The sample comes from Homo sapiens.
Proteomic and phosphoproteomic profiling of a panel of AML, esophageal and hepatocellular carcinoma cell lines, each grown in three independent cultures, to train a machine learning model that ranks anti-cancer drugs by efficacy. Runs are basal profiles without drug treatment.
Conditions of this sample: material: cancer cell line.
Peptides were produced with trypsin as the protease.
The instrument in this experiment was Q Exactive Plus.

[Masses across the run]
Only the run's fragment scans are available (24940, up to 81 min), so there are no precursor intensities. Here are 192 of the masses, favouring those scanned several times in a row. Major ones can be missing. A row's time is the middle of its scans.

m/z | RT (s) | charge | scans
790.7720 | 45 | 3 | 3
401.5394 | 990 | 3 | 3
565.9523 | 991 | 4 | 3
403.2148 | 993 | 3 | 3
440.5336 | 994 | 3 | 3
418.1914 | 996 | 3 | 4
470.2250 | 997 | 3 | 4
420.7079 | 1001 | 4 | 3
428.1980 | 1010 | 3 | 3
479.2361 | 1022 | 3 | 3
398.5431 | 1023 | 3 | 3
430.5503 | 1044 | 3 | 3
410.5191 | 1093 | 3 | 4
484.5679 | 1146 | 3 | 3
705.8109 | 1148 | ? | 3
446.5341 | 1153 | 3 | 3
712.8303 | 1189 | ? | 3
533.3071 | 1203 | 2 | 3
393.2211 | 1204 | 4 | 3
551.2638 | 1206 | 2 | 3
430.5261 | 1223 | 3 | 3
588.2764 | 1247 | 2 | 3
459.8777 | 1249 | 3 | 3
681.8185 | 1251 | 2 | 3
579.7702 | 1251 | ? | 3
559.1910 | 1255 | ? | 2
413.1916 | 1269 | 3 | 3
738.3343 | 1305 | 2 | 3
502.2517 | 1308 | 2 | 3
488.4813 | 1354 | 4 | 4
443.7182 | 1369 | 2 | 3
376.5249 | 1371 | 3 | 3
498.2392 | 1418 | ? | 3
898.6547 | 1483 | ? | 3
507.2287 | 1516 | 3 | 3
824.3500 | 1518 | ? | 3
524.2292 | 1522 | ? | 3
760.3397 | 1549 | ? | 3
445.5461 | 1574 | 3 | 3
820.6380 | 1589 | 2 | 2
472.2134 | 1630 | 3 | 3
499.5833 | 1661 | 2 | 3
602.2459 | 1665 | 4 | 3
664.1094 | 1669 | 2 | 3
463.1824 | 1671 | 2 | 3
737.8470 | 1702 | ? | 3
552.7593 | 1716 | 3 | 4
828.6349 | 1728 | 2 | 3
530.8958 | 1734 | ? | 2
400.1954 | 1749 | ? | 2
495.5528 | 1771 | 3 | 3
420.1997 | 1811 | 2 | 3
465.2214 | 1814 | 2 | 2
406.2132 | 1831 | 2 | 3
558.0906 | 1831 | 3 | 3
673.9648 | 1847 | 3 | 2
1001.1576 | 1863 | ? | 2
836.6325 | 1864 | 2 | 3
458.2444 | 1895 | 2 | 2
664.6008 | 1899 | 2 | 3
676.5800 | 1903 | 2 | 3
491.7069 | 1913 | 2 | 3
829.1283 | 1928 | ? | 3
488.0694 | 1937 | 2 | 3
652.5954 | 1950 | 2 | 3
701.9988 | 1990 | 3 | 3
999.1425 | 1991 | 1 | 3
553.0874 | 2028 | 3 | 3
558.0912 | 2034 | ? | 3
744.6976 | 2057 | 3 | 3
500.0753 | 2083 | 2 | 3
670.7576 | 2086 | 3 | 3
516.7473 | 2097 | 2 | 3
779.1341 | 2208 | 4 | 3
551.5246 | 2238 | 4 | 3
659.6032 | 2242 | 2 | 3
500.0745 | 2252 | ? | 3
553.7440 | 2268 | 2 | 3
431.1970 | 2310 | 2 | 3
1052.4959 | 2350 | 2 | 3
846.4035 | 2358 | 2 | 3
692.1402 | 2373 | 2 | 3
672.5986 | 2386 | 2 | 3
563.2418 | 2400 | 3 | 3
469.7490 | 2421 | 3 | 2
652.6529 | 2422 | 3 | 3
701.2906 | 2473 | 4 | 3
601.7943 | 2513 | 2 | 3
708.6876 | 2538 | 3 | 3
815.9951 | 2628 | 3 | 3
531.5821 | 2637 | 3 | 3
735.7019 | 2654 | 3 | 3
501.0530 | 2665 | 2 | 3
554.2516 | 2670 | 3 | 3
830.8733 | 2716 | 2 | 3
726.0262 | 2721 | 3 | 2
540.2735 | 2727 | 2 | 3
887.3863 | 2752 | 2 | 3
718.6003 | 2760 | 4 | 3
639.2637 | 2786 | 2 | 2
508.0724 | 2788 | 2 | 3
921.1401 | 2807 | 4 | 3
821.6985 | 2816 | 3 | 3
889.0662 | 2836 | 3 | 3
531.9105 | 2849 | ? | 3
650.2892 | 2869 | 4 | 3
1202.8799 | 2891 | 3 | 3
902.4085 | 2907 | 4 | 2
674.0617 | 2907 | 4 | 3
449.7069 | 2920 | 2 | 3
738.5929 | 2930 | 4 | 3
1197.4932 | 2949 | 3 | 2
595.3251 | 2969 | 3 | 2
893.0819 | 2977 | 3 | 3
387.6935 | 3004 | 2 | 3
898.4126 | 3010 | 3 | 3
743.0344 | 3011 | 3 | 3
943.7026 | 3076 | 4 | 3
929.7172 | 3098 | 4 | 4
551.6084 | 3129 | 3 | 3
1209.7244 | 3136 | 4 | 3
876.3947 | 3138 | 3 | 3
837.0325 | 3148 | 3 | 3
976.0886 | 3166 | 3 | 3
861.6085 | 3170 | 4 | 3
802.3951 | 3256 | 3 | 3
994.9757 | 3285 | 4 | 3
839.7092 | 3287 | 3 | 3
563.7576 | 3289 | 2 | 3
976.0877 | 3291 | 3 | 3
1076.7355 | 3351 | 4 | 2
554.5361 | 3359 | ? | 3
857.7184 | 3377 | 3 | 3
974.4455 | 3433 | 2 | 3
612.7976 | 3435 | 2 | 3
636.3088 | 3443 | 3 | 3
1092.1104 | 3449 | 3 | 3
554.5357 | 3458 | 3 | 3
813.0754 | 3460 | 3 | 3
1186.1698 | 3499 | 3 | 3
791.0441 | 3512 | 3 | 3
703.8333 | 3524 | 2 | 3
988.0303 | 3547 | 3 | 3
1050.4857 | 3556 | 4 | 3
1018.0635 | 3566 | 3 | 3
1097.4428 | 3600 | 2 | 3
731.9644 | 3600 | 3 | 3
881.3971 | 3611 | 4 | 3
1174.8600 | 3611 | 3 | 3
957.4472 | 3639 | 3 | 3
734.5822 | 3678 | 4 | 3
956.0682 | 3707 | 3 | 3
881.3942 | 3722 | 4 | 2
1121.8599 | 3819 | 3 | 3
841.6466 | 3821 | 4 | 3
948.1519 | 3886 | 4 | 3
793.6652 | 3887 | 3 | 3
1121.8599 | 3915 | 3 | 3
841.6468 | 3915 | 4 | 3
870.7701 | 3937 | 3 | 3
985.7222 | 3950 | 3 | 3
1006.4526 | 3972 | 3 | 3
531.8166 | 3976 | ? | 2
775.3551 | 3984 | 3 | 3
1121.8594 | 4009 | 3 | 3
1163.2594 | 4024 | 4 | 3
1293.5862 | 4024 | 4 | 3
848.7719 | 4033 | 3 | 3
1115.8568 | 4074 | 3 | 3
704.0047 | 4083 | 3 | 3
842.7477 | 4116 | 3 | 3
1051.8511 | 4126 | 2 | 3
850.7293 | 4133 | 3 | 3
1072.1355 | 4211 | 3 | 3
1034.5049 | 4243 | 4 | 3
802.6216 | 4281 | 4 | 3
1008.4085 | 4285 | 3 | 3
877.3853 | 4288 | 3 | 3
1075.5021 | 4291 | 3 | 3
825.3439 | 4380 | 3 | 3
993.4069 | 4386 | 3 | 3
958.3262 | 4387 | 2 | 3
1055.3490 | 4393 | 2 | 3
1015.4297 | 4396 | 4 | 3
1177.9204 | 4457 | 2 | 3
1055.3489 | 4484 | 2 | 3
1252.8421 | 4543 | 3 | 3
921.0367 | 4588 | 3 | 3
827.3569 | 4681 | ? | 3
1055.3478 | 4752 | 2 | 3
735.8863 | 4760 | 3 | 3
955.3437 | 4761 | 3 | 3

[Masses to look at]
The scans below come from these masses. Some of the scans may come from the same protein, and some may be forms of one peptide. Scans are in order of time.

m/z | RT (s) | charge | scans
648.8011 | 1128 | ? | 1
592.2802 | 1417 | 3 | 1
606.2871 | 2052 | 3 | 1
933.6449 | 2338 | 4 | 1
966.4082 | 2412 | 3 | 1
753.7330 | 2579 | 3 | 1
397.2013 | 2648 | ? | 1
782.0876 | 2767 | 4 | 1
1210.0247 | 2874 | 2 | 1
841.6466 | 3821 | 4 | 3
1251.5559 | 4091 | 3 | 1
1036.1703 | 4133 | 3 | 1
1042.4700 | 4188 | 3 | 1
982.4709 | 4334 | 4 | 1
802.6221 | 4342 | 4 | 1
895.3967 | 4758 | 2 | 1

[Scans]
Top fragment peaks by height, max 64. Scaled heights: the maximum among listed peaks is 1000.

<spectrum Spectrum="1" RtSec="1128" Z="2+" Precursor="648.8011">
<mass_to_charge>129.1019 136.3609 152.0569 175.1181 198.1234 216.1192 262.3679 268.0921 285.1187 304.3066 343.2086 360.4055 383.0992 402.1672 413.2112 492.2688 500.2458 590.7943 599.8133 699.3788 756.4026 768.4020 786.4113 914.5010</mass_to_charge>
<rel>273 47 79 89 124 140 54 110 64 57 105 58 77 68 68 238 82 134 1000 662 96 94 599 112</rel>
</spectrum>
Peptide matches:
  SQS(ph)KSPTGTPAR: 0.90
  S(ph)QSKSPTGTPAR: 0.05
Protein: Transformer-2 protein homolog alpha (TRA2A, Q13595)
Ions assigned for the leading candidate: precursor-98^2+ at 599.8133, y7 at 699.3788, y8 at 786.4113, y10-98^2+ at 492.2688, y9 at 914.5010, y3 at 343.2086, y8-18 at 768.4020, y1 at 175.1181, b5-98 at 500.2458, b3 at 383.0992, b4-98 at 413.2112, b3-98 at 285.1187

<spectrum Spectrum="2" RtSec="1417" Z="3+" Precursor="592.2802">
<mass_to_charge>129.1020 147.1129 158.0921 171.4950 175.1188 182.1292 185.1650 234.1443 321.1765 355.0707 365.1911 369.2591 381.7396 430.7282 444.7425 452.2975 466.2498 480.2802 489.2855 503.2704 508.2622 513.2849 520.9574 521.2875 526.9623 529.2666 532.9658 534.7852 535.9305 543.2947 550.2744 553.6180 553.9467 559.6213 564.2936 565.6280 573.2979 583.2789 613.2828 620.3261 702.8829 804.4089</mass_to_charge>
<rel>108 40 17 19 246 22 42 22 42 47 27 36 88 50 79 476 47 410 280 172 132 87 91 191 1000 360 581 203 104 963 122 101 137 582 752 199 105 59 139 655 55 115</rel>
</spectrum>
Peptide matches:
  VLRT(ph)PGRQS(ph)PGPGHR: 0.90
Protein: Axin-1 (AXIN1, O15169)
Ions assigned: y11-98^2+ at 564.2936, y6 at 620.3261, precursor-98^3+ at 559.6213, b4-98 at 452.2975, b9-98^2+ at 529.2666, y1 at 175.1188, y11^2+ at 613.2828, b4 at 550.2744, b7-98^2+ at 381.7396, b7^2+ at 430.7282, y4 at 466.2498, a2 at 185.1650, b3 at 369.2591, y1-17 at 158.0921

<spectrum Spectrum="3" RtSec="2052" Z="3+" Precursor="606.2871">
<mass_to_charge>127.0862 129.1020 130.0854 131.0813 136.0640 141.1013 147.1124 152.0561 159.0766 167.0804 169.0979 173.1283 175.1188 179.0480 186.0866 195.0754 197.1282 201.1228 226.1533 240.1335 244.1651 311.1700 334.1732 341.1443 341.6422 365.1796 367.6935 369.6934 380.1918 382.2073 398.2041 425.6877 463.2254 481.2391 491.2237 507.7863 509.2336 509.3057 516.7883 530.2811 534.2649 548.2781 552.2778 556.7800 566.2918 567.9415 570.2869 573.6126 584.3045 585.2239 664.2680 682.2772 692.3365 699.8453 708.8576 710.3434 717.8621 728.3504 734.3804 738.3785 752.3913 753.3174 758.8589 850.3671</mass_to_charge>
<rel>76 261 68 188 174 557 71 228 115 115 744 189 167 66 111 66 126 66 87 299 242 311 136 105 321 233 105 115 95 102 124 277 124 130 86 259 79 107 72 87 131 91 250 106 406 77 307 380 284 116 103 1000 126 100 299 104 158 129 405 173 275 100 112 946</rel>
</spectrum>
Peptide matches:
  SAPVNSTAPAAPAPSSS(ph)PK: 0.70
  SAPVNSTAPAAPAPSS(ph)SPK: 0.15
Protein: Zinc finger protein 592 (ZNF592, Q92610)
Ions assigned for the leading candidate: y6 at 682.2772, y8 at 850.3671, y6^2+ at 341.6422, int PVN at 311.1700, int PVNSTA at 570.2869, int APA at 240.1335, y6-98 at 584.3045, y8^2+ at 425.6877, y8-98 at 752.3913, y1-18 at 129.1020, y2 at 244.1651, a2 at 131.0813, b8 at 728.3504, int PVNS at 398.2041, y5 at 585.2239, b2 at 159.0766, b8-18 at 710.3434, y6-18 at 664.2680, int APVN at 382.2073, y7 at 753.3174, y2-18 at 226.1533, y1 at 147.1124, y1-17 at 130.0854

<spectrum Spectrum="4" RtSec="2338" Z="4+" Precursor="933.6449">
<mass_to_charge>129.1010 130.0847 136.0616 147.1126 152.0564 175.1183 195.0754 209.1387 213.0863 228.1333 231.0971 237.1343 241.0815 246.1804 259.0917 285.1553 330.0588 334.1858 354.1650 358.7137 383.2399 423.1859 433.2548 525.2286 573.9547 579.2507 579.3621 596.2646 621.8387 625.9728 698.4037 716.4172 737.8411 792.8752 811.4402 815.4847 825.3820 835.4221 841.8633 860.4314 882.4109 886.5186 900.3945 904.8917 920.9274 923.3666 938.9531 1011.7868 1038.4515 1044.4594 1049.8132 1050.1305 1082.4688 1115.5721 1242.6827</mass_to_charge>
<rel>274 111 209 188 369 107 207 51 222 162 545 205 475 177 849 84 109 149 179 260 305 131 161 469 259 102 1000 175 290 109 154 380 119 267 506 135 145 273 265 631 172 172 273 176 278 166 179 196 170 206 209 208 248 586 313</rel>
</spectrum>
Peptide matches:
  EELNGAMEHTNSNESDSS(ph)PGRS(ph)PMQAVHPVHVK: 0.55
  EELNGAMEHTNSNES(ph)DSSPGRS(ph)PMQAVHPVHVK: 0.10
  EELNGAMEHTNS(ph)NESDSSPGRS(ph)PMQAVHPVHVK: 0.10
  EELNGAMEHTNSNESDS(ph)SPGRS(ph)PMQAVHPVHVK: 0.05
Protein: Forkhead box protein P1 (FOXP1, Q9H334)
Ions assigned for the leading candidate: y5 at 579.3621, b2 at 259.0917, y15^2+ at 860.4314, a2 at 231.0971, y15-98^2+ at 811.4402, b2-18 at 241.0815, b5-18 at 525.2286, y6 at 716.4172, y11 at 1242.6827, y3 at 383.2399, y11^2+ at 621.8387, y1-18 at 129.1010, y6^2+ at 358.7137, y15^3+ at 573.9547, int VH at 237.1343, y1 at 147.1126, b3-18 at 354.1650, y2 at 246.1804, b6-18 at 596.2646, y8 at 886.5186, b17^2+ at 923.3666, int LN at 228.1333, int VHPV at 433.2548, int VHP at 334.1858, y7 at 815.4847, y1-17 at 130.0847, int LNG at 285.1553, int VH-28 at 209.1387

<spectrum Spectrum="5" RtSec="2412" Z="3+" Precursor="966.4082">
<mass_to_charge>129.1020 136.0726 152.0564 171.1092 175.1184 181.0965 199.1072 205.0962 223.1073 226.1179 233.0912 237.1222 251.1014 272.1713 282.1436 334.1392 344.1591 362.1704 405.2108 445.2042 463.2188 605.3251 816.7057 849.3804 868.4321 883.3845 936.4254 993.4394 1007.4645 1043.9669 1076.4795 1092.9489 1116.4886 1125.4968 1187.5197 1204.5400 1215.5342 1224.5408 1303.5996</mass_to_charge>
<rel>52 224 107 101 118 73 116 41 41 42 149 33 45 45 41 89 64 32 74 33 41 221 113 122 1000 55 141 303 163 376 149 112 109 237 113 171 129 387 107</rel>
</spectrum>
Peptide matches:
  YSTPTYTGGQSESHVQS(ph)ASEDTVTER: 0.99
Protein: tRNA (guanine(27)-N(2))-dimethyltransferase (TRMT1L, Q7Z2T5)
Ions assigned: y23-98^2+ at 1224.5408, y20-98^2+ at 1043.9669, y19-98^2+ at 993.4394, b11-18 at 1125.4968, y5 at 605.3251, y11-98 at 1204.5400, y9 at 1007.4645, b2-18 at 233.0912, y10-98 at 1076.4795, y8 at 936.4254, y7 at 849.3804, y1 at 175.1184, int TP at 199.1072, y20^2+ at 1092.9489, y12-98 at 1303.5996, b3-18 at 334.1392, y3 at 405.2108, int TP-18 at 181.0965, int PTY-18 at 344.1591, b2 at 251.1014, int TPTY at 463.2188, a2 at 223.1073, int PTY at 362.1704

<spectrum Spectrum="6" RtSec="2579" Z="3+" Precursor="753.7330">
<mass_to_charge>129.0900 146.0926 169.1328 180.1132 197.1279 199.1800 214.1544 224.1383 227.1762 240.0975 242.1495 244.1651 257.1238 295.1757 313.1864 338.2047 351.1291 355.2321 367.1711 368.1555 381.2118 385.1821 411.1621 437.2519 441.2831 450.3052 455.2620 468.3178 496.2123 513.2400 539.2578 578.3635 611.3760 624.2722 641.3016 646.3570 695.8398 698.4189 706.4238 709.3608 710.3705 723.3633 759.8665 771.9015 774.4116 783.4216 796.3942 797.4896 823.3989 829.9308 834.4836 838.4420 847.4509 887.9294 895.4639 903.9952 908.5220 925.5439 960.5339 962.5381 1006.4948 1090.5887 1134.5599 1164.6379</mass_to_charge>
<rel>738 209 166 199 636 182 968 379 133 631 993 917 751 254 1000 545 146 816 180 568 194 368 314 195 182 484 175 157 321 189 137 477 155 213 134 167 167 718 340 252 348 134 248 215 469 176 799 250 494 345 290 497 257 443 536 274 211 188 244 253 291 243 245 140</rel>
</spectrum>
Peptide matches:
  QLLLQQQQQQQVSGLKS(ph)PK: 0.99
Protein: Forkhead box protein P1 (FOXP1, Q9H334)
Ions assigned: y3-98 at 313.1864, b2 at 242.1495, a2 at 214.1544, y2 at 244.1651, b3 at 355.2321, y7 at 796.3942, int QQ at 257.1238, y7-98 at 698.4189, b3-17 at 338.2047, y8 at 895.4639, y14-18^2+ at 823.3989, b4-18 at 450.3052, b5-18 at 578.3635, y15-17^2+ at 887.9294, b2-18 at 224.1383, int QQQ at 385.1821, b6-18 at 706.4238, y3 at 411.1621, y9-17 at 1006.4948, b7-18 at 834.4836, y16-98^2+ at 903.9952, y15-98^2+ at 847.4509, b8-18 at 962.5381, y6 at 709.3608, y8-98 at 797.4896, y13-17^2+ at 759.8665, y10-17 at 1134.5599, y17-98^2+ at 960.5339, b9-18 at 1090.5887, int QQQQ at 513.2400, y9-98 at 925.5439, int LL-28 at 199.1800, y4-98 at 441.2831, y14-98^2+ at 783.4216, y12-17^2+ at 695.8398, b4 at 468.3178, y4 at 539.2578, int LL at 227.1762

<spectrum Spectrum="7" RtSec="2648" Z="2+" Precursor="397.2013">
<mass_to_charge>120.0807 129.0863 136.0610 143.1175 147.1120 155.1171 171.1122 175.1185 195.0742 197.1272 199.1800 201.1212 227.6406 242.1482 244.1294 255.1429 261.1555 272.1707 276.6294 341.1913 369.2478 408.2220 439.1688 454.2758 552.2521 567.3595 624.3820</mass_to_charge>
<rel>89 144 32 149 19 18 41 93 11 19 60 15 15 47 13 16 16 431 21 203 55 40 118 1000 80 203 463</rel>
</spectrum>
Peptide matches:
  GLALS(ph)PR: 0.99
Protein: Isoform 3 of BCLAF1 and THRAP3 family member 3 (BCLAF3, A2AJT9-3) (or a close relative)
Ions assigned: y4-98 at 454.2758, y2 at 272.1707, y3-98 at 341.1913, a2 at 143.1175, y3 at 439.1688, y1 at 175.1185, y4 at 552.2521, b3 at 242.1482, b2 at 171.1122, y4^2+ at 276.6294, y2-17 at 255.1429, y4-98^2+ at 227.6406

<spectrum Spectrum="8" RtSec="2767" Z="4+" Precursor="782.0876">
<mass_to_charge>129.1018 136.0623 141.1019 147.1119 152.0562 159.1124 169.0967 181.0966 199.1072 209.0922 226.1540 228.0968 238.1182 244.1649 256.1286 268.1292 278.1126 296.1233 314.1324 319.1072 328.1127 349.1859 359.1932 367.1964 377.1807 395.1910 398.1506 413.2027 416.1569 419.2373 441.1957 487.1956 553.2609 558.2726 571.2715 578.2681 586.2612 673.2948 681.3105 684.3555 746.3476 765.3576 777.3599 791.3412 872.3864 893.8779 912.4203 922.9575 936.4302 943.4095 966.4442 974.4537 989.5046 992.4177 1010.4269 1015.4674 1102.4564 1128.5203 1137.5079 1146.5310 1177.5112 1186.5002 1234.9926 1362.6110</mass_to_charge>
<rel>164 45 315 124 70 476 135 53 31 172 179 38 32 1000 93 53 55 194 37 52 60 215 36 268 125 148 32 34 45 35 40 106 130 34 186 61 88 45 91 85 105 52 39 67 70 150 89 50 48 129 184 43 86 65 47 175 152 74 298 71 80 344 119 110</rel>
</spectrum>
Peptide matches:
  EPSVPASC(cam)AVSATYERS(ph)PS(ph)PAHLPDDPK: 0.45
  EPSVPASC(cam)AVSATY(ph)ERS(ph)PSPAHLPDDPK: 0.05
  EPSVPASC(cam)AVSATY(ph)ERSPS(ph)PAHLPDDPK: 0.05
  EPSVPASC(cam)AVSAT(ph)YERSPS(ph)PAHLPDDPK: 0.05
Protein: La-related protein 4B (LARP4B, Q92615), if the peptide is right
Ions assigned for the leading candidate: y2 at 244.1649, b3-18 at 296.1233, y5 at 571.2715, y2-18 at 226.1540, b2-18 at 209.0922, y1-18 at 129.1018, b4-18 at 395.1910, y5-18 at 553.2609, y1 at 147.1119, int PASC(cam)A at 487.1956, int PAS at 256.1286, int PASC(cam)AV at 586.2612, y9 at 989.5046, y6 at 684.3555, int PDD at 328.1127, int ASC(cam) at 319.1072, b18-98^2+ at 936.4302, int PASC(cam) at 416.1569, int LPDD at 441.1957, b3 at 314.1324, y3 at 359.1932, int PAHL at 419.2373, b4 at 413.2027, int PAS-18 at 238.1182, a2 at 199.1072

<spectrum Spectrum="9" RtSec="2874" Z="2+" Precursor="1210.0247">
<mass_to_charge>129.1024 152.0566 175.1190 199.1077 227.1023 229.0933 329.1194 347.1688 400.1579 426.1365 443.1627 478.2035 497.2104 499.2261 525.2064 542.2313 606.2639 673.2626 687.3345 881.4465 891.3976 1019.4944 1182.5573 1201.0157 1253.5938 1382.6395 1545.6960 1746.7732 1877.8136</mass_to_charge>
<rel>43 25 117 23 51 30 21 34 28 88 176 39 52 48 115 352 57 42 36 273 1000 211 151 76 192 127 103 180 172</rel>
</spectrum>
Peptide matches:
  (carb)-GNNNVMSNYEAYKPSTGAMGDR: 0.85
Protein: ATP-dependent RNA helicase DDX42 (DDX42, Q86XP3)
Ions assigned: y9 at 891.3976, b5 at 542.2313, y10 at 1019.4944, y12 at 1253.5938, y16 at 1746.7732, b4 at 443.1627, y17 at 1877.8136, y11 at 1182.5573, y13 at 1382.6395, y1 at 175.1190, b5-17 at 525.2064, y14 at 1545.6960, b4-17 at 426.1365, precursor-18^2+ at 1201.0157, y6 at 606.2639, y4 at 478.2035, y3 at 347.1688, int NN at 229.0933, b3 at 329.1194

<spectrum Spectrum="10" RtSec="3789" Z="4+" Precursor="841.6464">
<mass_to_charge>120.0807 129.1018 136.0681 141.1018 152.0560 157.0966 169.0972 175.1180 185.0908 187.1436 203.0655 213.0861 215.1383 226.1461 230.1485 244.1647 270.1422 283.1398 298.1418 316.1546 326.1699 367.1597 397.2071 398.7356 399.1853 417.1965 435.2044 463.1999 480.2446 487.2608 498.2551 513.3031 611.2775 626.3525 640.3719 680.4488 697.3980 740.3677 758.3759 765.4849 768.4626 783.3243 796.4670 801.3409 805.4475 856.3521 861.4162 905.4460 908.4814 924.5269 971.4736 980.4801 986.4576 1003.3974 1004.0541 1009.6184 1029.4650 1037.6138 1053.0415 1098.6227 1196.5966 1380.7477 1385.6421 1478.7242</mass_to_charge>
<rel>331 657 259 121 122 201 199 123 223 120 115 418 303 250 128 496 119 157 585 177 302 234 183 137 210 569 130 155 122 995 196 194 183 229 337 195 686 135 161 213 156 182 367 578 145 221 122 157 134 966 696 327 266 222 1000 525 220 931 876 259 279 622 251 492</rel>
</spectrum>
Peptide matches:
  RVVLGDGVQLPPGDYSTT(ph)PGGTLFSTT(ph)PGGTR: 0.20
  RVVLGDGVQLPPGDYSTT(ph)PGGTLFS(ph)TTPGGTR: 0.10
  RVVLGDGVQLPPGDYS(ph)TTPGGTLFSTT(ph)PGGTR: 0.10
  RVVLGDGVQLPPGDYS(ph)TTPGGTLFS(ph)TTPGGTR: 0.05
Protein: Eukaryotic translation initiation factor 4E-binding protein 1 (EIF4EBP1, Q13541), if the peptide is right
Ions assigned for the leading candidate: y5 at 487.2608, b9 at 924.5269, b10 at 1037.6138, b7 at 697.3980, a10 at 1009.6184, b8 at 796.4670, b6 at 640.3719, b2-17^2+ at 120.0807, int PPGD at 367.1597, y8 at 856.3521, y8-98 at 758.3759, y9-98 at 905.4460, b8^2+ at 398.7356, y1 at 175.1180

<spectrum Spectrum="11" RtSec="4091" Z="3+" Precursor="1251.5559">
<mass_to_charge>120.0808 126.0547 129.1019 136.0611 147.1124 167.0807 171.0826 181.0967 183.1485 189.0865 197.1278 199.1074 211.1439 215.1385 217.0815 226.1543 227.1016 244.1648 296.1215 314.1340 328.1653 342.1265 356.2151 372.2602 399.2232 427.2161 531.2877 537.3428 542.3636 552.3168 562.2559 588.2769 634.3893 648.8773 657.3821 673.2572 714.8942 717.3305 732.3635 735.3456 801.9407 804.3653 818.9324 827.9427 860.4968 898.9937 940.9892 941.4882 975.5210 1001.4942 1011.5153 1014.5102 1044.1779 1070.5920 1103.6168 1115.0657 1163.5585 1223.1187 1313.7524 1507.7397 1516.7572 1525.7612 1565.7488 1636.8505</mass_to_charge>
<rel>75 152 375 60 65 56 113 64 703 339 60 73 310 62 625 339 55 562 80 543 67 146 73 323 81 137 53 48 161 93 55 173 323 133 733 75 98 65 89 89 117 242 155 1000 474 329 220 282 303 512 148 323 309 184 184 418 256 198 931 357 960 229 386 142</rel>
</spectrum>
Peptide matches:
  SEPLPTFNQFS(ph)PIS(ph)S(ph)PEPEDPIKDNGFGIKPK: 0.50
  SEPLPT(ph)FNQFS(ph)PISS(ph)PEPEDPIKDNGFGIKPK: 0.25
  SEPLPT(ph)FNQFS(ph)PIS(ph)SPEPEDPIKDNGFGIKPK: 0.10
  SEPLPT(ph)FNQFSPIS(ph)S(ph)PEPEDPIKDNGFGIKPK: 0.05
Protein: Zinc finger protein 592 (ZNF592, Q92610)
Ions assigned for the leading candidate: y15^2+ at 827.9427, y12 at 1313.7524, y12^2+ at 657.3821, int PL-28 at 183.1485, b2 at 217.0815, y2 at 244.1648, b3 at 314.1340, y8 at 860.4968, y1-18 at 129.1019, y2-18 at 226.1543, a2 at 189.0865, y3 at 372.2602, int PL at 211.1439, y9 at 975.5210, y17^2+ isotope at 941.4882, y17^2+ at 940.9892, y10 at 1103.6168, int PTFNQ at 588.2769, y5 at 542.3636, y15-18^2+ at 818.9324, int PED at 342.1265, b4 at 427.2161, y13^2+ at 714.8942, y10^2+ at 552.3168, int PTFNQF at 735.3456, a4 at 399.2232, b3-18 at 296.1215, imm. F at 120.0808, int PT at 199.1074, y1 at 147.1124, int PT-18 at 181.0967, int EP at 227.1016

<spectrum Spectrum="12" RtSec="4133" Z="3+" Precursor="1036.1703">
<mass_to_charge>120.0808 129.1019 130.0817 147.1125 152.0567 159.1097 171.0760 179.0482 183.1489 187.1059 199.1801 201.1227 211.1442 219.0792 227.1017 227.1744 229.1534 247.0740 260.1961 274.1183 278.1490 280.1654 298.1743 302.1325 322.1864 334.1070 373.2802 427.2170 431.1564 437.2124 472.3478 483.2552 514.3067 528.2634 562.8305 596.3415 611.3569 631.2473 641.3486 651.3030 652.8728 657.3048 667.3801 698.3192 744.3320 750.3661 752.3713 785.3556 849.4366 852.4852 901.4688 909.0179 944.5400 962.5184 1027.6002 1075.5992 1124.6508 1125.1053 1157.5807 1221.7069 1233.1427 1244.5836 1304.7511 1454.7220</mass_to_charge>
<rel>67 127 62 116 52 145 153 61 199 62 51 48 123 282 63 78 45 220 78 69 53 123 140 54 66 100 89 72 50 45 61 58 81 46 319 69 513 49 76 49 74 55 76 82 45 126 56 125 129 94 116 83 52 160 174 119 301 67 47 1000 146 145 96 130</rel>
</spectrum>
Peptide matches:
  DMSPLSETEMALGKDVT(ph)PPPETEVVLIK: 0.99
Protein: Microtubule-associated protein 4 (MAP4, P27816)
Ions assigned: y11 at 1221.7069, y11^2+ at 611.3569, y10^2+ at 562.8305, y10 at 1124.6508, a2 at 219.0792, b2 at 247.0740, int PL-28 at 183.1489, y9 at 1027.6002, y23-98^2+ at 1233.1427, int SPL at 298.1743, y1-18 at 129.1019, int PL at 211.1442, int SPL-18 at 280.1654, y1 at 147.1125, y16^2+ at 901.4688, b3 at 334.1070, y12-98 at 1304.7511, y16-98^2+ at 852.4852, y3 at 373.2802, y17-98^2+ at 909.0179, y9^2+ at 514.3067, int LI at 227.1744, y2 at 260.1961, y12-98^2+ at 652.8728, int PLSE at 427.2170, y21-98^2+ at 1125.1053, int PE at 227.1017, y4 at 472.3478, int PLSETE at 657.3048, y18-98^2+ at 944.5400, int LI-28 at 199.1801, b4 at 431.1564, int LS at 201.1227, int PLSET at 528.2634

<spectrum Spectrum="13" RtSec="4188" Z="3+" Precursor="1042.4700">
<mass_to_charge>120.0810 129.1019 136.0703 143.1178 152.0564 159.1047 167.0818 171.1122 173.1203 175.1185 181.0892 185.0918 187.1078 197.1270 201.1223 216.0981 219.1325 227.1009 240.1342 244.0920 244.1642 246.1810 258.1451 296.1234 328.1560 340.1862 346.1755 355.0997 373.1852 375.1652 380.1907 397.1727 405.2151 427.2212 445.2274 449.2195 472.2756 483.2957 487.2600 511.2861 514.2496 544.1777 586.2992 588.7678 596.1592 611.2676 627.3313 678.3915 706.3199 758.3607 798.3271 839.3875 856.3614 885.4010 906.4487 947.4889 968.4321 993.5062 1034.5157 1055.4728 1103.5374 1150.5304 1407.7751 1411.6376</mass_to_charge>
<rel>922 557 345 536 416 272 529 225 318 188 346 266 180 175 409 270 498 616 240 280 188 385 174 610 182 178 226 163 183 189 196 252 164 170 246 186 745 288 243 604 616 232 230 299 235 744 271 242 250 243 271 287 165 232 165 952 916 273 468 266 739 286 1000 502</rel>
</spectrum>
Peptide matches:
  GISEDSHLESLQDVGQSAAPTFMIS(ph)PETV: 0.90
Protein: Microtubule-associated protein 4 (MAP4, P27816)
Ions assigned: imm. F at 120.0810, b9 at 968.4321, y10-98 at 1103.5374, y5-98 at 514.2496, a2 at 143.1178, b13 at 1411.6376, y2 at 219.1325, y2-18 at 201.1223, b8 at 839.3875, b11-18 at 1150.5304, y6-98 at 627.3313, b10 at 1055.4728, b13^2+ at 706.3199, y4 at 445.2274, y7-98 at 758.3607, b3-18 at 240.1342, int PTF at 346.1755, b2 at 171.1122, int HLE at 380.1907, b3 at 258.1451, y4-18 at 427.2212, y7 at 856.3614

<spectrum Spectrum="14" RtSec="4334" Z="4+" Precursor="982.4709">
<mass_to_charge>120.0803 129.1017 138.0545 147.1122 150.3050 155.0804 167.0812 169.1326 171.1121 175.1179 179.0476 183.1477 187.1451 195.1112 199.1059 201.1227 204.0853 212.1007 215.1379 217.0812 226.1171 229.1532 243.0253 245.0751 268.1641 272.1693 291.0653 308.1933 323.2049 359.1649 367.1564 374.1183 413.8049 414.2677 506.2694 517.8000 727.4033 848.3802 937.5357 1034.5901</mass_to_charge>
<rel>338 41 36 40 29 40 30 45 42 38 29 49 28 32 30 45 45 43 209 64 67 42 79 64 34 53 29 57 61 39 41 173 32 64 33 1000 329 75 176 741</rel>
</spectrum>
Peptide matches: no reliable match

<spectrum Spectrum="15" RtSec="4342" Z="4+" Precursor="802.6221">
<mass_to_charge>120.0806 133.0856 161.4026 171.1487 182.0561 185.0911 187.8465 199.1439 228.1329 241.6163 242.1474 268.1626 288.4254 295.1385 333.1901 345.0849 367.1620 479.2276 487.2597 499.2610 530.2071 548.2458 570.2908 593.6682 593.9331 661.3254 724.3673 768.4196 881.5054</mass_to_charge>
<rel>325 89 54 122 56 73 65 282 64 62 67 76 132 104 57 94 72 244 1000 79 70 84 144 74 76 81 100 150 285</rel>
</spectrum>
Peptide matches:
  VVLGDGVQLPPGDYSTT(ph)PGGTLFSTT(ph)PGGTR: 0.25
  VVLGDGVQLPPGDYS(ph)TTPGGTLFSTT(ph)PGGTR: 0.10
  VVLGDGVQLPPGDYST(ph)TPGGTLFSTT(ph)PGGTR: 0.05
  VVLGDGVQLPPGDYSTTPGGT(ph)LFSTT(ph)PGGTR: 0.05
Protein: Eukaryotic translation initiation factor 4E-binding protein 1 (EIF4EBP1, Q13541), if the peptide is right
Ions assigned for the leading candidate: y5 at 487.2597, imm. F at 120.0806, b9 at 881.5054, b2 at 199.1439, b8 at 768.4196, y6-98 at 570.2908, a2 at 171.1487, int PPGD at 367.1620, int QL at 242.1474, int VQ at 228.1329, y3 at 333.1901

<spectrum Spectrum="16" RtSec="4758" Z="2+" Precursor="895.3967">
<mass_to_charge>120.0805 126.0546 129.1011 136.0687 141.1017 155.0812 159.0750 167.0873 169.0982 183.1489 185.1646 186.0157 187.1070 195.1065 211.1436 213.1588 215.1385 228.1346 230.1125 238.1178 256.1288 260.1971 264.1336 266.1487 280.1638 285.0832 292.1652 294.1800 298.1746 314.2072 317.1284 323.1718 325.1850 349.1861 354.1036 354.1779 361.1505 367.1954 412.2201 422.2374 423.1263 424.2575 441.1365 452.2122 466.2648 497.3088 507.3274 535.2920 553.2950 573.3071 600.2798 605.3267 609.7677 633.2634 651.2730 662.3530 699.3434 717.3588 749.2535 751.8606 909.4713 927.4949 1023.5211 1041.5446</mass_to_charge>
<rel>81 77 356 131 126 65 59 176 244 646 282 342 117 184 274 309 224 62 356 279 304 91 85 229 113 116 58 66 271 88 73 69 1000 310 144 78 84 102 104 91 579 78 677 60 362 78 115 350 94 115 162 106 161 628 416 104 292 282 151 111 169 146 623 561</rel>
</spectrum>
Peptide matches:
  VLTQMGSPLNPISS(ph)VS(ph): 0.75
  VLTQMGSPLNPIS(ph)SVS(ph): 0.15
  VLTQMGSPLNPIS(ph)S(ph)VS: 0.10
Protein: Mothers against decapentaplegic homolog 5 (SMAD5, Q99717)
Ions assigned for the leading candidate: int PLN at 325.1850, y4-98 at 441.1365, b10-18 at 1023.5211, b10 at 1041.5446, y6-98 at 651.2730, y1 at 186.0157, b2 at 213.1588, b7-18 at 699.3434, b7 at 717.3588, a2 at 185.1646, int SPL at 298.1746, b9-18 at 909.4713, y6 at 749.2535, b9 at 927.4949, y3-98 at 354.1036, y2-98 at 187.1070, y2 at 285.0832, b5 at 573.3071, int SPL-18 at 280.1638, int SPLN at 412.2201, int PLNP at 422.2374, b3 at 314.2072, int TQM at 361.1505, b4-18 at 424.2575, int QMG at 317.1284

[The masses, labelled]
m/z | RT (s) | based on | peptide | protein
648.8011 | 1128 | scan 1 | SQS(ph)KSPTGTPAR (site uncertain) | TRA2A
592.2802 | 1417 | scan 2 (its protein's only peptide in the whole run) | VLRT(ph)PGRQS(ph)PGPGHR | AXIN1 (rests on one peptide)
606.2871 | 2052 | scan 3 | SAPVNSTAPAAPAPSSS(ph)PK (site uncertain) | ZNF592
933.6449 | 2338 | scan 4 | EELNGAMEHTNSNESDSS(ph)PGRS(ph)PMQAVHPVHVK (site uncertain) | FOXP1
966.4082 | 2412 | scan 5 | YSTPTYTGGQSESHVQS(ph)ASEDTVTER | TRMT1L
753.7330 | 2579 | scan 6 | QLLLQQQQQQQVSGLKS(ph)PK | FOXP1
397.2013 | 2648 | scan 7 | GLALS(ph)PR | BCLAF3 (or a close relative)
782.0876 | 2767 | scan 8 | EPSVPASC(cam)AVSATYERS(ph)PS(ph)PAHLPDDPK (only a guess) | LARP4B, if the peptide is right
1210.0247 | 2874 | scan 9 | (carb)-GNNNVMSNYEAYKPSTGAMGDR | DDX42
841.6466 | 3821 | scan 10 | RVVLGDGVQLPPGDYSTT(ph)PGGTLFSTT(ph)PGGTR (only a guess) | EIF4EBP1, if the peptide is right
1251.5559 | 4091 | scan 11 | SEPLPTFNQFS(ph)PIS(ph)S(ph)PEPEDPIKDNGFGIKPK (site uncertain) | ZNF592
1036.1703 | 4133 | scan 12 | DMSPLSETEMALGKDVT(ph)PPPETEVVLIK | MAP4
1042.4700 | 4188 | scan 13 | GISEDSHLESLQDVGQSAAPTFMIS(ph)PETV | MAP4
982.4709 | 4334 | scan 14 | unassigned | -
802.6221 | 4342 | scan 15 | VVLGDGVQLPPGDYSTT(ph)PGGTLFSTT(ph)PGGTR (only a guess) | EIF4EBP1, if the peptide is right
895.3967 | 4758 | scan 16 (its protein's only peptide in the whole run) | VLTQMGSPLNPISS(ph)VS(ph) (site uncertain) | SMAD5 (rests on one peptide)

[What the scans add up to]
- Scans 3 and 11: 2 peptides of Zinc finger protein 592 (ZNF592, Q92610). These scans cover residues 132-163 and 664-682 of its 1267 residues.
- Scans 4 and 6: 2 peptides of Forkhead box protein P1 (FOXP1, Q9H334). These scans cover residues 67-85 and 604-636 of its 677 residues.
- Scans 12 and 13: 2 peptides of Microtubule-associated protein 4 (MAP4, P27816). These scans cover residues 505-532 and 600-628 of its 1152 residues.